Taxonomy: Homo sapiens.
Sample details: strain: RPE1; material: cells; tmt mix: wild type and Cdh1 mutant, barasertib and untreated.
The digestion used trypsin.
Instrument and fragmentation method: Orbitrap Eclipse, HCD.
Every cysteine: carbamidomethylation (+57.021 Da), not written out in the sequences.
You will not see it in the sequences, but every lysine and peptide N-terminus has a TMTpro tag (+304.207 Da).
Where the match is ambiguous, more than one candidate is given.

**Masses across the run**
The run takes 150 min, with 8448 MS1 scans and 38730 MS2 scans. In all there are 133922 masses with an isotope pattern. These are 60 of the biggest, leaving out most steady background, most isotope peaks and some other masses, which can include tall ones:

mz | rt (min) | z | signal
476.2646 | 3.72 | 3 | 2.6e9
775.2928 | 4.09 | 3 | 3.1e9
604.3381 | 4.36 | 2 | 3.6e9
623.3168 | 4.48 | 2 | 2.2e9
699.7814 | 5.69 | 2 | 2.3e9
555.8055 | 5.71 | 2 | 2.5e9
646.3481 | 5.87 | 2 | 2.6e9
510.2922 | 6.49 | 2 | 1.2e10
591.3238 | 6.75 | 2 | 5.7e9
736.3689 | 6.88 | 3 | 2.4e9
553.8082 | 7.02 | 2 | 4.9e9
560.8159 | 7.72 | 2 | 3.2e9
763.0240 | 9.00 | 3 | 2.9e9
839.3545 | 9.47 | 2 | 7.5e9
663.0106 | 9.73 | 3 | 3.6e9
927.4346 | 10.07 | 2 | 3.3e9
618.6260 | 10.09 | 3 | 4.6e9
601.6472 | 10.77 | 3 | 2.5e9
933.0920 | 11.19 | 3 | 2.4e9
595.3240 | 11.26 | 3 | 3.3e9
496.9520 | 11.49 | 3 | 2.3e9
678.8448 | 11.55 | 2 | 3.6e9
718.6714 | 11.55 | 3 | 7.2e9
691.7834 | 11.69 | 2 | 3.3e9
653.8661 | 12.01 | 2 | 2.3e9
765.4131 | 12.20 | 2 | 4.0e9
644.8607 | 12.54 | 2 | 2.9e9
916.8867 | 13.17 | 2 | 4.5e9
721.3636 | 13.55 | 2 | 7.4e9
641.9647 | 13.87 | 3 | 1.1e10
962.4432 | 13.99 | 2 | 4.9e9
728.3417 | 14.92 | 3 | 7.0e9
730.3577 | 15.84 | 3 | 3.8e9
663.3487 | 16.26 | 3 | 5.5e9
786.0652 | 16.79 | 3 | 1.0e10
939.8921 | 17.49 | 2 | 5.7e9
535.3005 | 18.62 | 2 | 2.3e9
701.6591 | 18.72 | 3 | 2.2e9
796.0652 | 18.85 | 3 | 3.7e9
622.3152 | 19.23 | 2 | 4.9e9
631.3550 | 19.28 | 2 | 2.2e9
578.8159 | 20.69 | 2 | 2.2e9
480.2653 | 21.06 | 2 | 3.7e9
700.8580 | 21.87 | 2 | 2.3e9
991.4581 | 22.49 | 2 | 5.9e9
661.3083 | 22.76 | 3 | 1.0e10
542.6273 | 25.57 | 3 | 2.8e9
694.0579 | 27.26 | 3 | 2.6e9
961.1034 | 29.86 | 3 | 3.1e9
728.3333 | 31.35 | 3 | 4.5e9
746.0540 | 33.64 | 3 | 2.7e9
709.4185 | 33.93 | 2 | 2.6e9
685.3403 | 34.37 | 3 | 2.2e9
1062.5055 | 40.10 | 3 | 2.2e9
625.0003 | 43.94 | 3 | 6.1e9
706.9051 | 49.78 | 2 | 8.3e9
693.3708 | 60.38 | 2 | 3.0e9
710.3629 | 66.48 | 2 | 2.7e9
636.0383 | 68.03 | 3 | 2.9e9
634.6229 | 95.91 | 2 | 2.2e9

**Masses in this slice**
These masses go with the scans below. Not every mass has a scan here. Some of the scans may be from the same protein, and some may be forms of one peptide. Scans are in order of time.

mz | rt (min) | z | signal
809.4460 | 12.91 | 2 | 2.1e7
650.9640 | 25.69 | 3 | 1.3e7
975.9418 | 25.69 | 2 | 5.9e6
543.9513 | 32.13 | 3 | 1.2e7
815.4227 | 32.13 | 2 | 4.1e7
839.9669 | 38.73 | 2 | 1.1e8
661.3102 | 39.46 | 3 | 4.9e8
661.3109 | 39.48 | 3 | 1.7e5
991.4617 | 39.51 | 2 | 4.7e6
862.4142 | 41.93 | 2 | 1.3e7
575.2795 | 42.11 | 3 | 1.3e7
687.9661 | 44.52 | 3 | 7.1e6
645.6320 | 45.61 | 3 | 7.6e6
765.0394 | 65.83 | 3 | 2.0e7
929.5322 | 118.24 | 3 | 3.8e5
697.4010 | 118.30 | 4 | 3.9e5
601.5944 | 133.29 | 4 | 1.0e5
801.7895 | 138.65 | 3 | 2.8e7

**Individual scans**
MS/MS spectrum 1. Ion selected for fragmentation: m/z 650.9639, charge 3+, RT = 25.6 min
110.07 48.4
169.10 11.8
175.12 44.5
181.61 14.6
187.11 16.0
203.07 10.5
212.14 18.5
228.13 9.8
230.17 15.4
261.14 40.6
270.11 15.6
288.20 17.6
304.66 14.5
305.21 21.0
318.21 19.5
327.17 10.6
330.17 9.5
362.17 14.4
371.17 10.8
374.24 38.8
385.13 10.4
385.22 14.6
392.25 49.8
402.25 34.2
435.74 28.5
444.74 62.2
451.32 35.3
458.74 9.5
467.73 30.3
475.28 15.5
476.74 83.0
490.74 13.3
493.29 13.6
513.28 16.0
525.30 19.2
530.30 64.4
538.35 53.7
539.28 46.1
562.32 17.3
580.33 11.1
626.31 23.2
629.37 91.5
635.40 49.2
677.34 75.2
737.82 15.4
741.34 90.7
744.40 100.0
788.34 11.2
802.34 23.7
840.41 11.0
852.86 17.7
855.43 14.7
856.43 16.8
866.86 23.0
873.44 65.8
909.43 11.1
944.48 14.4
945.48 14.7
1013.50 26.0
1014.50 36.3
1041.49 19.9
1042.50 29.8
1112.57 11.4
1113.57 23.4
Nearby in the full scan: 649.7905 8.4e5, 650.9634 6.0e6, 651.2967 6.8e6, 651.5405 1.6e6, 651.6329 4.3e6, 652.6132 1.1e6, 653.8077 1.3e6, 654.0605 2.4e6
Candidate sequences:
  SM[Oxidation]SDVS[Phospho]AEDVQNLR: high, 99%
Source protein: LIM domain only protein 7 (LMO7, Q8WWI1)
Marked peaks: 175.12 = y1 | 203.07 = int(SD) | 228.13 = int(VQ) | 288.20 = y2 | 305.21 = tag ion | 385.22 = y3-NH3 | 392.25 = b1 | 402.25 = y3 | 475.28 = b2-CH4SO | 513.28 = y4-NH3 | 530.30 = y4 | 539.28 = b2 | 562.32 = b3-CH4SO | 626.31 = b3 | 629.37 = y5 | 677.34 = b4-CH4SO | 741.34 = b4 | 744.40 = y6 | 840.41 = b5 | 855.43 = y7-H2O | 873.44 = y7 | 909.43 = b6-H3PO4 | 944.48 = y8 | 945.48 = y8 iso1 | 1013.50 = y9-H3PO4 | 1112.57 = y10-H3PO4

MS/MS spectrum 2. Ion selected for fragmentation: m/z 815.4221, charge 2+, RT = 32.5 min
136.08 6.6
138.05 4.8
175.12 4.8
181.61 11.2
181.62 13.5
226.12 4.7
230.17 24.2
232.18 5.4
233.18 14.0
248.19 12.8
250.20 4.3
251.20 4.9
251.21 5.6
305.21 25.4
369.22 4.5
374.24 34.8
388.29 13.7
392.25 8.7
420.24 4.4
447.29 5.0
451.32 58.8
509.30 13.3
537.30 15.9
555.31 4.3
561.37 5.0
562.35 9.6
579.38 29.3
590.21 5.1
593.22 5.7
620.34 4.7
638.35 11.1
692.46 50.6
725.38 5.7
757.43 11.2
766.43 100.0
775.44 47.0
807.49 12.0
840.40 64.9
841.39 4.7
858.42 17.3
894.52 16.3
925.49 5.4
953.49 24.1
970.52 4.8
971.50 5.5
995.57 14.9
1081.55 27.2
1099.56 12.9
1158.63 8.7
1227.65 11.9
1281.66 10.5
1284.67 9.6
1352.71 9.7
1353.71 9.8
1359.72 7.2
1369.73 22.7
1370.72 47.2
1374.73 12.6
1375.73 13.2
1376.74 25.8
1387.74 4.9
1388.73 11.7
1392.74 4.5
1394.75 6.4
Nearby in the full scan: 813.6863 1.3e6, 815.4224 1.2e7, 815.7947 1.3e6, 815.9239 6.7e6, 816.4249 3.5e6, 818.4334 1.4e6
Candidate sequences:
  S[Phospho]YTSDLQK: fairly high, 90%
  SYT[Phospho]SDLQK: very low, 10%
Source protein: LIM domain only protein 7 (LMO7, Q8WWI1)
Marked peaks (top candidate): 136.08 = imm(Y) | 305.21 = tag ion | 451.32 = y1 | 537.30 = b2-H3PO4 | 561.37 = y2-H2O | 562.35 = y2-NH3 | 579.38 = y2 | 638.35 = b3-H3PO4 | 692.46 = y3 | 725.38 = b4-H3PO4 | 766.43 = parent-H3PO4^2 | 807.49 = y4 | 840.40 = b5-H3PO4 | 894.52 = y5 | 953.49 = b6-H3PO4 | 995.57 = y6 | 1081.55 = b7-H3PO4 | 1158.63 = y7

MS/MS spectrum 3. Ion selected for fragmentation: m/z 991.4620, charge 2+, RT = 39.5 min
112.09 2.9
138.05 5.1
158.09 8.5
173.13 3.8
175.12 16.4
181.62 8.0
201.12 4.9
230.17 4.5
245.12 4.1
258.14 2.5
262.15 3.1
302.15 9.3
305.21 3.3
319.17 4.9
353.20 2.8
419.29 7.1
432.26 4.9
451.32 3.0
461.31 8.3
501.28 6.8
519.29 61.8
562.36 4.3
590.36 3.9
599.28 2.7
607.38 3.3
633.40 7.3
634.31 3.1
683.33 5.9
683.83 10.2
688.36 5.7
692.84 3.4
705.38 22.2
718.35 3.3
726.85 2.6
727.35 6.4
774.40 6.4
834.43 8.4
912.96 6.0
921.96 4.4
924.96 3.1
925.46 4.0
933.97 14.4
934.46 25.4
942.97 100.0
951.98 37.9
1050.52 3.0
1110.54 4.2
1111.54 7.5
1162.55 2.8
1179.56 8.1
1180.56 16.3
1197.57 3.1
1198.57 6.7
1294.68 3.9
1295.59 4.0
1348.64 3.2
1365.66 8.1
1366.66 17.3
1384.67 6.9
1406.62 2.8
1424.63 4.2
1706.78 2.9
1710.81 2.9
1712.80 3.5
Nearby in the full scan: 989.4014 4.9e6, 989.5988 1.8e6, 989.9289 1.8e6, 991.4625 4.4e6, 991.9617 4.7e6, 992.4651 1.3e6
Candidate sequences:
  REDS[Phospho]FESLDSLGSR: high, 99%
Source protein: LIM domain only protein 7 (LMO7, Q8WWI1)
Marked peaks: 112.09 = imm(R-NH3) | 158.09 = y1-NH3 | 175.12 = y1 | 245.12 = y2-NH3 | 258.14 = int(SLG) | 262.15 = y2 | 302.15 = y3-NH3 | 305.21 = tag ion | 319.17 = y3 | 432.26 = y4 | 461.31 = b1 | 501.28 = y5-H2O | 519.29 = y5 | 562.36 = a2 | 590.36 = b2 | 634.31 = y6 | 683.33 = b9-H3PO4^2 | 688.36 = b3-NH3 | 705.38 = b3 | 726.85 = b10-H3PO4^2 | 774.40 = b4-H3PO4 | 834.43 = y8 | 1050.52 = b6-H3PO4 | 1110.54 = y10 | 1179.56 = y11-H3PO4 | 1365.66 = b9-H3PO4

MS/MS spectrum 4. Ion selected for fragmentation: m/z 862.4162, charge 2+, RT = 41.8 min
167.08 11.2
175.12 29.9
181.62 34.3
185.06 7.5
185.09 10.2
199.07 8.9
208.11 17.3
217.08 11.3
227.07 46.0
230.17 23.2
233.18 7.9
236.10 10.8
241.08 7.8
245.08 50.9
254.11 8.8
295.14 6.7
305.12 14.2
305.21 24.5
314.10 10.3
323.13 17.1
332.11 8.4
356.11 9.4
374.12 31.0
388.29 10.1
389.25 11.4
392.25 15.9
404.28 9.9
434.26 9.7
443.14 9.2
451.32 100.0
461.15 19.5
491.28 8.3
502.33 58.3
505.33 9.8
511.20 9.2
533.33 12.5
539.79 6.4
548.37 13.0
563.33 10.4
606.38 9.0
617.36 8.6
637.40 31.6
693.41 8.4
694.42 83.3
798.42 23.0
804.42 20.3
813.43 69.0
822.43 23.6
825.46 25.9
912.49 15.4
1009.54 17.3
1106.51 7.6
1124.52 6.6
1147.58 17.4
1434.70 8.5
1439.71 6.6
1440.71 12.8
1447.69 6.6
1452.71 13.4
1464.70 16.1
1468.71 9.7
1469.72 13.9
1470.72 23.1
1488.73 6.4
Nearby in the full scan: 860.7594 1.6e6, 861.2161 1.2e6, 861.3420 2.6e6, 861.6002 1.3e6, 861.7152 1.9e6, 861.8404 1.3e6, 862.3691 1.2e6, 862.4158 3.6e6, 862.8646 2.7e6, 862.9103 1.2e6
Candidate sequences:
  SLTSCS[Phospho]SDITLR: low, 50%
  SLTSCSS[Phospho]DITLR: low, 40%
  SLTS[Phospho]CSSDITLR: very low, 10%
Source protein: LIM domain only protein 7 (LMO7, Q8WWI1)
Marked peaks (top candidate): 175.12 = y1 | 305.21 = tag ion | 389.25 = y3 | 392.25 = b1 | 502.33 = y4 | 505.33 = b2 | 606.38 = b3 | 617.36 = y5 | 693.41 = b4 | 813.43 = parent-H3PO4^2 | 1124.52 = b8-H3PO4

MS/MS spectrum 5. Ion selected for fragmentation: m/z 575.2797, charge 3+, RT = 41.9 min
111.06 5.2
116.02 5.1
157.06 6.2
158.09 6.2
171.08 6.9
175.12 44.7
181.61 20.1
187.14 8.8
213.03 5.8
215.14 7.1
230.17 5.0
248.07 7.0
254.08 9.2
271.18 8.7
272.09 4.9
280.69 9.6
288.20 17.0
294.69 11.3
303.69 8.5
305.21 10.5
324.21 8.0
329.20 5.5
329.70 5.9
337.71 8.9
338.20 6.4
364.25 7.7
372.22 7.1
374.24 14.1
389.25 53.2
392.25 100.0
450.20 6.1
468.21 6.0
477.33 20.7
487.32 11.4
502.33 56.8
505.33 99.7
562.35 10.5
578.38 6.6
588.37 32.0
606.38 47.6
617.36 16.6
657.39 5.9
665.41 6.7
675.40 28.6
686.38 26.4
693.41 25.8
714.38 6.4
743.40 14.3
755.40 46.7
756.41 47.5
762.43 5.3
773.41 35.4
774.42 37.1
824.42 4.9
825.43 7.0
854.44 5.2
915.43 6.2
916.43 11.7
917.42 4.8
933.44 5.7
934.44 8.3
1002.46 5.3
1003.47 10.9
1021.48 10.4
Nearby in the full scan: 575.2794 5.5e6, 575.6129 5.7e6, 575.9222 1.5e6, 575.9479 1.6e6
Candidate sequences:
  SLTSCSS[Phospho]DITLR: fairly high, 90%
  SLTSCS[Phospho]SDITLR: very low, 5%
Source protein: LIM domain only protein 7 (LMO7, Q8WWI1)
Marked peaks (top candidate): 158.09 = y1-NH3 | 175.12 = y1 | 187.14 = int(LT-CO) | 215.14 = int(LT) | 248.07 = int(SC) | 271.18 = y2-NH3 | 288.20 = y2 | 305.21 = tag ion | 364.25 = a1 | 372.22 = y3-NH3 | 389.25 = y3 | 392.25 = b1 | 477.33 = a2 | 487.32 = b2-H2O | 502.33 = y4 | 505.33 = b2 | 578.38 = a3 | 588.37 = b3-H2O | 606.38 = b3 | 617.36 = y5 | 665.41 = a4 | 675.40 = b4-H2O | 686.38 = y6-H3PO4 | 693.41 = b4 | 773.41 = y7-H3PO4 | 933.44 = y8-H3PO4

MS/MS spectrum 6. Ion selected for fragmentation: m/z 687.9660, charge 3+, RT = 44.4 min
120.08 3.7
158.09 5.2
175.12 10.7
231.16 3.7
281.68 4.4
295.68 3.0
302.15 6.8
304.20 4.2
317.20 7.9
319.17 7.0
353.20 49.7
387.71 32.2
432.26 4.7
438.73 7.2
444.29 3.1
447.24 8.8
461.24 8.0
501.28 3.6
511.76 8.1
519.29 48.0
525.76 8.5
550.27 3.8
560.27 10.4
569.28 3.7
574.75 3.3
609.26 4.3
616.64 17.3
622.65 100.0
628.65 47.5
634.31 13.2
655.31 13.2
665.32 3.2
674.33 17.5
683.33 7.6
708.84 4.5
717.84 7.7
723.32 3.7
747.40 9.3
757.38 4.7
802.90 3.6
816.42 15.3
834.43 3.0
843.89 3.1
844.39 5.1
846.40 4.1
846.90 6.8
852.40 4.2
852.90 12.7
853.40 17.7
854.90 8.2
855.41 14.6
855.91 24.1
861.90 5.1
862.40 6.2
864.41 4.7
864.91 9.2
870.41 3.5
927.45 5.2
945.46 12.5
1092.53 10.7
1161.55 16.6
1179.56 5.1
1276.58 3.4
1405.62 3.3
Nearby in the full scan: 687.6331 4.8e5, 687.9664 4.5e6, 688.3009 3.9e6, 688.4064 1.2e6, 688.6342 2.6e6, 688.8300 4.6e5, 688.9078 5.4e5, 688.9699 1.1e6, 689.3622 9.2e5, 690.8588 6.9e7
Against scan 3, the neutral mass is about 79.97 Da heavier. Recurring here: that scan's y1, y3, y4, y5 and y6.
Candidate sequences:
  REDS[Phospho]FES[Phospho]LDSLGSR: high, 99%
Source protein: LIM domain only protein 7 (LMO7, Q8WWI1)
Marked peaks: 120.08 = imm(F) | 158.09 = y1-NH3 | 175.12 = y1 | 231.16 = b1^2 | 295.68 = b2^2 | 302.15 = y3-NH3 | 319.17 = y3 | 353.20 = b3^2 | 387.71 = b4-H3PO4^2 | 432.26 = y4 | 461.24 = b5-H3PO4^2 | 501.28 = y5-H2O | 519.29 = y5 | 525.76 = b6-H3PO4^2 | 574.75 = b6^2 | 609.26 = b7-H3PO4^2 | 634.31 = y6 | 655.31 = parent-H3PO4^3 | 723.32 = b9-H3PO4^2 | 747.40 = y7 | 816.42 = y8-H3PO4 | 945.46 = y9-H3PO4 | 1092.53 = y10-H3PO4

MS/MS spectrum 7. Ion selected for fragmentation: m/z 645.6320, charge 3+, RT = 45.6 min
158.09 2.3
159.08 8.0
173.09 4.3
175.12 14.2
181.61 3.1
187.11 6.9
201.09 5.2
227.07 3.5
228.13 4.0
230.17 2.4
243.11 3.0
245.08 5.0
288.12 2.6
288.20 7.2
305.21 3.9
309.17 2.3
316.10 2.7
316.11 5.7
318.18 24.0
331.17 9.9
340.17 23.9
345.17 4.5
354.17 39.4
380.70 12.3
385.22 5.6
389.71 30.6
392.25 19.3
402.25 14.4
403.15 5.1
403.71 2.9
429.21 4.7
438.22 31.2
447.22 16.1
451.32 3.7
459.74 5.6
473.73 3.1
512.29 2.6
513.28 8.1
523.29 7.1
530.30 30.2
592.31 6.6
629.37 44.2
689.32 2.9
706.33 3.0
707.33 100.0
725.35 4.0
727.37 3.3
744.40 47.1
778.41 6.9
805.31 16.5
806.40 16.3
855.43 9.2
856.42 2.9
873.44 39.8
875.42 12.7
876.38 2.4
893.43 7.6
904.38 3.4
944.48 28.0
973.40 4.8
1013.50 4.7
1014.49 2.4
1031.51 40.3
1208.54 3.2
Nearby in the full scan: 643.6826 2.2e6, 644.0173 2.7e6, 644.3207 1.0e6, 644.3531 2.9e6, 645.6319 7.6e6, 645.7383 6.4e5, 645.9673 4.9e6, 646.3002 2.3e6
Relative to scan 1, this peptide measures about 16.00 Da lighter. The peaks in common include that scan's y1, y2, y3, y4, y5, y6, y7 and y8. Shifted by that mass: that scan's b2 to 523.29.
Candidate sequences:
  SMS[Phospho]DVSAEDVQNLR: high, 99%
Source protein: LIM domain only protein 7 (LMO7, Q8WWI1)
Marked peaks: 158.09 = y1-NH3 | 159.08 = int(SA) | 173.09 = int(AE-CO) | 175.12 = y1 | 187.11 = int(VS) | 201.09 = int(AE) | 227.07 = int(ED-H2O) | 228.13 = int(VQ) | 243.11 = int(QN) | 245.08 = int(ED) | 288.12 = int(SAE) | 288.20 = y2 | 305.21 = tag ion | 316.11 = int(AED) | 385.22 = y3-NH3 | 392.25 = b1 | 402.25 = y3 | 403.15 = int(SAED) | 512.29 = y4-H2O | 513.28 = y4-NH3 | 523.29 = b2 | 530.30 = y4 | 592.31 = b3-H3PO4 | 629.37 = y5 | 707.33 = b4-H3PO4 | 727.37 = y6-NH3 | 744.40 = y6 | 805.31 = b4 | 806.40 = b5-H3PO4 | 855.43 = y7-H2O | 856.42 = y7-NH3 | 873.44 = y7 | 876.38 = a5 | 893.43 = b6-H3PO4 | 904.38 = b5 | 944.48 = y8 | 973.40 = b6-H2O | 1013.50 = y9-H2O | 1014.49 = y9-NH3 | 1031.51 = y9 | 1208.54 = b9-H3PO4

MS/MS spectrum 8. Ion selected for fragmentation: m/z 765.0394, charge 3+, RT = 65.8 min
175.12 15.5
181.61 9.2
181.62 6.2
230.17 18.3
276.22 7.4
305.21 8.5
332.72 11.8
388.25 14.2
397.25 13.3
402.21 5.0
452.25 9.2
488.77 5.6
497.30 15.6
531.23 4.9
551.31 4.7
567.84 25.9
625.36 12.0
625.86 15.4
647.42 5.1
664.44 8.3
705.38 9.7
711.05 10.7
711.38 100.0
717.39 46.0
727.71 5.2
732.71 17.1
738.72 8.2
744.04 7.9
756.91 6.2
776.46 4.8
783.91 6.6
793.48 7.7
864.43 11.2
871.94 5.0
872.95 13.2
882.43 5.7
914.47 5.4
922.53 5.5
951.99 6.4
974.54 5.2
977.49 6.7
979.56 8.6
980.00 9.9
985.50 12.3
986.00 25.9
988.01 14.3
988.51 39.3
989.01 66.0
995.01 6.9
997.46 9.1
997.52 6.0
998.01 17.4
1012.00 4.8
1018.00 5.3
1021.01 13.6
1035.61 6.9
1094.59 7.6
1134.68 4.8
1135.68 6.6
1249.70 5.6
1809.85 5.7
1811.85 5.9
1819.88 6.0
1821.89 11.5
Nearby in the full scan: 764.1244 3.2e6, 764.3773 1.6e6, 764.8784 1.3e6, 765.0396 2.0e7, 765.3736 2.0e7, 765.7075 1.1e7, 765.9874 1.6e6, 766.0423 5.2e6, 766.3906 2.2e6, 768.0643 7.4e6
Candidate sequences:
  M[Oxidation]YS[Phospho]FDDVLEEGKR: fairly high, 85%
  M[Oxidation]Y[Phospho]SFDDVLEEGKR: very low, 15%
Source protein: LIM domain only protein 7 (LMO7, Q8WWI1)
Marked peaks (top candidate): 175.12 = y1 | 305.21 = tag ion | 332.72 = y3^2 | 397.25 = y4^2 | 452.25 = b1 | 551.31 = b2-CH4SO | 567.84 = y7^2 | 625.36 = y8^2 | 625.86 = y8^2 iso1 | 647.42 = y3-NH3 | 664.44 = y3 | 776.46 = y4-NH3 | 793.48 = y4 | 922.53 = y5 | 1035.61 = y6 | 1134.68 = y7 | 1135.68 = y7 iso1 | 1249.70 = y8

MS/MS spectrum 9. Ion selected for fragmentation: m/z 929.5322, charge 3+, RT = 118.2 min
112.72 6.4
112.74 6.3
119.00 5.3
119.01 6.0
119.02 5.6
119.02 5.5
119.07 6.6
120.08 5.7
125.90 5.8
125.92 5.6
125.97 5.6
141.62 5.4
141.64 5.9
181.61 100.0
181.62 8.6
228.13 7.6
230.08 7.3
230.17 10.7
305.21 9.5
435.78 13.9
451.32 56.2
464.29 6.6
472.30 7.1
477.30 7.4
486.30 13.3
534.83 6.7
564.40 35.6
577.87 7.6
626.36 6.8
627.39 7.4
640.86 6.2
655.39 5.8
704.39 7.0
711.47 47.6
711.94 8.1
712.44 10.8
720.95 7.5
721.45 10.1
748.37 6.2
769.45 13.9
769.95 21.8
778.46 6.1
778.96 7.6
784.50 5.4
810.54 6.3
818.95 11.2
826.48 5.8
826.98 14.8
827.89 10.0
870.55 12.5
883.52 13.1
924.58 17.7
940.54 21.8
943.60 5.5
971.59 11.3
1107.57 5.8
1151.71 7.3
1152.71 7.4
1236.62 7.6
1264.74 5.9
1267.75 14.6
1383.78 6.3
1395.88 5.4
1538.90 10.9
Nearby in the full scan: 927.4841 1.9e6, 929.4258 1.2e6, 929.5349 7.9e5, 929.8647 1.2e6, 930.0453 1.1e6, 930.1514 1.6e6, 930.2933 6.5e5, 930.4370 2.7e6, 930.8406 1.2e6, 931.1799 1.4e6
Candidate sequences:
  INRLS[Phospho]TPIAGLDNINVFLK: fairly high, 95%
Source protein: LIM domain only protein 7 (LMO7, Q8WWI1)
Marked peaks: 120.08 = imm(F) | 305.21 = tag ion | 435.78 = b5-H3PO4^2 | 451.32 = y1 | 486.30 = b6-H3PO4^2 | 534.83 = b7-H3PO4^2 | 564.40 = y2 | 655.39 = b10-H3PO4^2 | 704.39 = b10^2 | 711.47 = y3 | 711.94 = b11-H3PO4^2 | 712.44 = b11-H3PO4^2 iso1 | 769.45 = b12-H3PO4^2 | 769.95 = b12-H3PO4^2 iso1 | 784.50 = b4-NH3 | 810.54 = y4 | 826.48 = b13-H3PO4^2 | 870.55 = b5-H3PO4 | 924.58 = y5 | 971.59 = b6-H3PO4 | 1151.71 = y7 | 1152.71 = y7 iso1

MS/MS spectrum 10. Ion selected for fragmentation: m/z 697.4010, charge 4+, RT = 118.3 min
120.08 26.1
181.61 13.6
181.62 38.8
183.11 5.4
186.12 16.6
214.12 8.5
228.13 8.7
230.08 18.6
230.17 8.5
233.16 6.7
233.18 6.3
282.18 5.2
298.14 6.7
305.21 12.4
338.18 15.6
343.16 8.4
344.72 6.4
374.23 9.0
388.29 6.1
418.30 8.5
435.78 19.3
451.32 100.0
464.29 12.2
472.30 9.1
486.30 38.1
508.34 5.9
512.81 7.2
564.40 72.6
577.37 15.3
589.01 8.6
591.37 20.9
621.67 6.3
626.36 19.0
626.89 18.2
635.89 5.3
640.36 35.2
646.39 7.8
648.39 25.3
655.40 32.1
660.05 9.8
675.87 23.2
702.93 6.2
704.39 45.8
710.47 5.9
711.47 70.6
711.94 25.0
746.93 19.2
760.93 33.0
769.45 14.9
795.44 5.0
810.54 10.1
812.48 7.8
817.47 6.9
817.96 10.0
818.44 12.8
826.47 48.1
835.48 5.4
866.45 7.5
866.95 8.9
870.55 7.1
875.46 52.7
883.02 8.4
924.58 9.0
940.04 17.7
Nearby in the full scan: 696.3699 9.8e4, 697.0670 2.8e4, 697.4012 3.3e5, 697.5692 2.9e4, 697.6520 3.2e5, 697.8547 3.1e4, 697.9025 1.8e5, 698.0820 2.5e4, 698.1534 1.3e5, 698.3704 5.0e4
The same neutral mass as scan 9, at another charge and at about the same time. Recurring here: scan 9's b10^2, y1, y2, y3, y4 and y5.
Candidate sequences:
  INRLS[Phospho]TPIAGLDNINVFLK: fairly high, 85%
  INRLST[Phospho]PIAGLDNINVFLK: very low, 15%
Source protein: LIM domain only protein 7 (LMO7, Q8WWI1)
Marked peaks (top candidate): 120.08 = imm(F) | 186.12 = int(NV-CO) | 214.12 = int(NV) | 228.13 = int(NI) | 230.08 = int(DN) | 282.18 = int(PIA) | 305.21 = tag ion | 343.16 = int(LDN) | 344.72 = b3^2 | 418.30 = b1 | 435.78 = b5-H3PO4^2 | 451.32 = y1 | 486.30 = b6-H3PO4^2 | 564.40 = y2 | 591.37 = b8-H3PO4^2 | 626.89 = b9-H3PO4^2 | 640.36 = b8^2 | 655.40 = b10-H3PO4^2 | 675.87 = b9^2 | 704.39 = b10^2 | 711.47 = y3 | 711.94 = b11-H3PO4^2 | 760.93 = b11^2 | 769.45 = b12-H3PO4^2 | 810.54 = y4 | 818.44 = b12^2 | 826.47 = b13-H3PO4^2 | 866.45 = b13-H2O^2 | 866.95 = b13-NH3^2 | 870.55 = b5-H3PO4 | 875.46 = b13^2 | 883.02 = b14-H3PO4^2 | 924.58 = y5 | 940.04 = b15-H3PO4^2

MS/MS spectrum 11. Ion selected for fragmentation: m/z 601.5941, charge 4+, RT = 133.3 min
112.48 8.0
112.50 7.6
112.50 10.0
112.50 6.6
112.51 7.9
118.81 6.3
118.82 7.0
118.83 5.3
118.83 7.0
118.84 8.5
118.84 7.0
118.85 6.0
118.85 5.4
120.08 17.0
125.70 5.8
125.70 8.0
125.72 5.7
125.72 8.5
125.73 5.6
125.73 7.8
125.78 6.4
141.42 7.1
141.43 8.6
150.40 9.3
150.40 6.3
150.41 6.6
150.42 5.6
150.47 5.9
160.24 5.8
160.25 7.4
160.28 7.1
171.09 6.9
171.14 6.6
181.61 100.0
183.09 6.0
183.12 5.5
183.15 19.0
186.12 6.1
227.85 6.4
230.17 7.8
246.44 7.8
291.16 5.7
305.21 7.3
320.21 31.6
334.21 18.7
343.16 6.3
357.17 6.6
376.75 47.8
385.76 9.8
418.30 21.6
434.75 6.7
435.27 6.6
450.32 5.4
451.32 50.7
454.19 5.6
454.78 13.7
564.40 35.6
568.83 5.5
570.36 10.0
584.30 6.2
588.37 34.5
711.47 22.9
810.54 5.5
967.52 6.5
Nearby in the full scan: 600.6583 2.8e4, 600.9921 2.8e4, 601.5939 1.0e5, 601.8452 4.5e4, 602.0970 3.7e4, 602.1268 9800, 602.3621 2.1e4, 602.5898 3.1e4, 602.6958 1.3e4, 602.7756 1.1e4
Compared with scan 9, this peptide measures about 383.23 Da lighter. The peaks in common include scan 9's y1, y2, y3 and y4.
Candidate sequences:
  LST[Phospho]PIAGLDNINVFLK: medium, 70%
  LS[Phospho]TPIAGLDNINVFLK: very low, 20%
Source protein: LIM domain only protein 7 (LMO7, Q8WWI1)
Marked peaks (top candidate): 120.08 = imm(F) | 305.21 = tag ion | 343.16 = int(LDN) | 357.17 = int(AGLD) | 418.30 = b1 | 451.32 = y1 | 564.40 = y2 | 588.37 = b3-H3PO4 | 711.47 = y3 | 810.54 = y4 | 967.52 = b6

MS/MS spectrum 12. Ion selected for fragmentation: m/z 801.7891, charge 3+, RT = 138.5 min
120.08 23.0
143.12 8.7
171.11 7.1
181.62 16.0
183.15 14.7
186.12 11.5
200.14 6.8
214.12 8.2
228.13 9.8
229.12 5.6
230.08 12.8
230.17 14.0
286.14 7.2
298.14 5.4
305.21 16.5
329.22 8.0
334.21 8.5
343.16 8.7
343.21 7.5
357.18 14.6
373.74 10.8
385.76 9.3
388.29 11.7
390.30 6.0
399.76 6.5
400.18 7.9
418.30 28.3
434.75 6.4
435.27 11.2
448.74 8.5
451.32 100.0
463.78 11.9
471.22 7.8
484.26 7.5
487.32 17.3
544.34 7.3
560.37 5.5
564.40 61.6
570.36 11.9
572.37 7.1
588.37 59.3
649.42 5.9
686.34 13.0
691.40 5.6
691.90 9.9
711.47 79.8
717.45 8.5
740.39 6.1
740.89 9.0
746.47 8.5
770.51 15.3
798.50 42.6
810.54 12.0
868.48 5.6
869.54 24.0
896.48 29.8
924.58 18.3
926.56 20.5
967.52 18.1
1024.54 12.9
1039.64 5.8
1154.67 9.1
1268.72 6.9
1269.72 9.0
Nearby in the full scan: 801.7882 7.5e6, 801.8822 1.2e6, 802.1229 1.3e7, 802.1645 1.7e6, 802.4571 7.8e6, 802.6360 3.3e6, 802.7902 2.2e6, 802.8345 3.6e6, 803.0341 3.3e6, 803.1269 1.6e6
Relative to scan 9, the neutral mass is about 383.23 Da lighter. The peaks in common include that scan's y1, y2, y3, y4 and y5.
Candidate sequences:
  LS[Phospho]TPIAGLDNINVFLK: medium, 65%
  LST[Phospho]PIAGLDNINVFLK: very low, 30%
Source protein: LIM domain only protein 7 (LMO7, Q8WWI1)
Marked peaks (top candidate): 120.08 = imm(F) | 143.12 = int(GL-CO) | 171.11 = int(GL) | 186.12 = int(NV-CO) | 200.14 = int(NI-CO) | 214.12 = int(NV) | 228.13 = int(NI) | 229.12 = int(LD) | 230.08 = int(DN) | 286.14 = int(GLD) | 305.21 = tag ion | 343.16 = int(LDN) | 357.18 = int(AGLD) | 390.30 = a1 | 400.18 = int(GLDN) | 418.30 = b1 | 451.32 = y1 | 487.32 = b2-H3PO4 | 564.40 = y2 | 588.37 = b3-H3PO4 | 686.34 = b3 | 711.47 = y3 | 798.50 = b5-H3PO4 | 810.54 = y4 | 868.48 = a5 | 869.54 = b6-H3PO4 | 896.48 = b5 | 924.58 = y5 | 926.56 = b7-H3PO4 | 967.52 = b6 | 1024.54 = b7 | 1039.64 = b8-H3PO4 | 1154.67 = b9-H3PO4 | 1268.72 = b10-H3PO4 | 1269.72 = b10-H3PO4 iso1

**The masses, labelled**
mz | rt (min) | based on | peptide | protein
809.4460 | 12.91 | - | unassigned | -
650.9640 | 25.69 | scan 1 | SM[Oxidation]SDVS[Phospho]AEDVQNLR | LMO7
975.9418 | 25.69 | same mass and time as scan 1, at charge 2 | SM[Oxidation]SDVS[Phospho]AEDVQNLR | LMO7
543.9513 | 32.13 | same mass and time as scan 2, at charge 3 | S[Phospho]YTSDLQK (site uncertain) | LMO7
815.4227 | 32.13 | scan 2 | S[Phospho]YTSDLQK (site uncertain) | LMO7
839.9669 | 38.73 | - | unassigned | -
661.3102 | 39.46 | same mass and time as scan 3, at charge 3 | REDS[Phospho]FESLDSLGSR | LMO7
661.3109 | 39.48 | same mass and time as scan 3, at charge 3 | REDS[Phospho]FESLDSLGSR | LMO7
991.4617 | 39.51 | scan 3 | REDS[Phospho]FESLDSLGSR | LMO7
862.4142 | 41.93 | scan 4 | SLTSCS[Phospho]SDITLR (site uncertain) | LMO7
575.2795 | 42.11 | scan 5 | SLTSCSS[Phospho]DITLR (site uncertain) | LMO7
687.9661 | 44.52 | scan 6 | REDS[Phospho]FES[Phospho]LDSLGSR | LMO7
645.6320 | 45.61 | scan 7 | SMS[Phospho]DVSAEDVQNLR | LMO7
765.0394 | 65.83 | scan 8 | M[Oxidation]YS[Phospho]FDDVLEEGKR (site uncertain) | LMO7
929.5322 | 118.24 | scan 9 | INRLS[Phospho]TPIAGLDNINVFLK | LMO7
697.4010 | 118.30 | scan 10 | INRLS[Phospho]TPIAGLDNINVFLK (site uncertain) | LMO7
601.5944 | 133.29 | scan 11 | LST[Phospho]PIAGLDNINVFLK (site uncertain) | LMO7
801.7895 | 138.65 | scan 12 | LS[Phospho]TPIAGLDNINVFLK (site uncertain) | LMO7

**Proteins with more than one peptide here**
- Scans 1, 2, 3, 4, 5, 6, 7, 8, 9, 10, 11 and 12: 7 peptides of LIM domain only protein 7 (LMO7, Q8WWI1). These scans cover residues 112-130, 243-268, 704-717, 751-758 and 803-815 of its 1683 residues.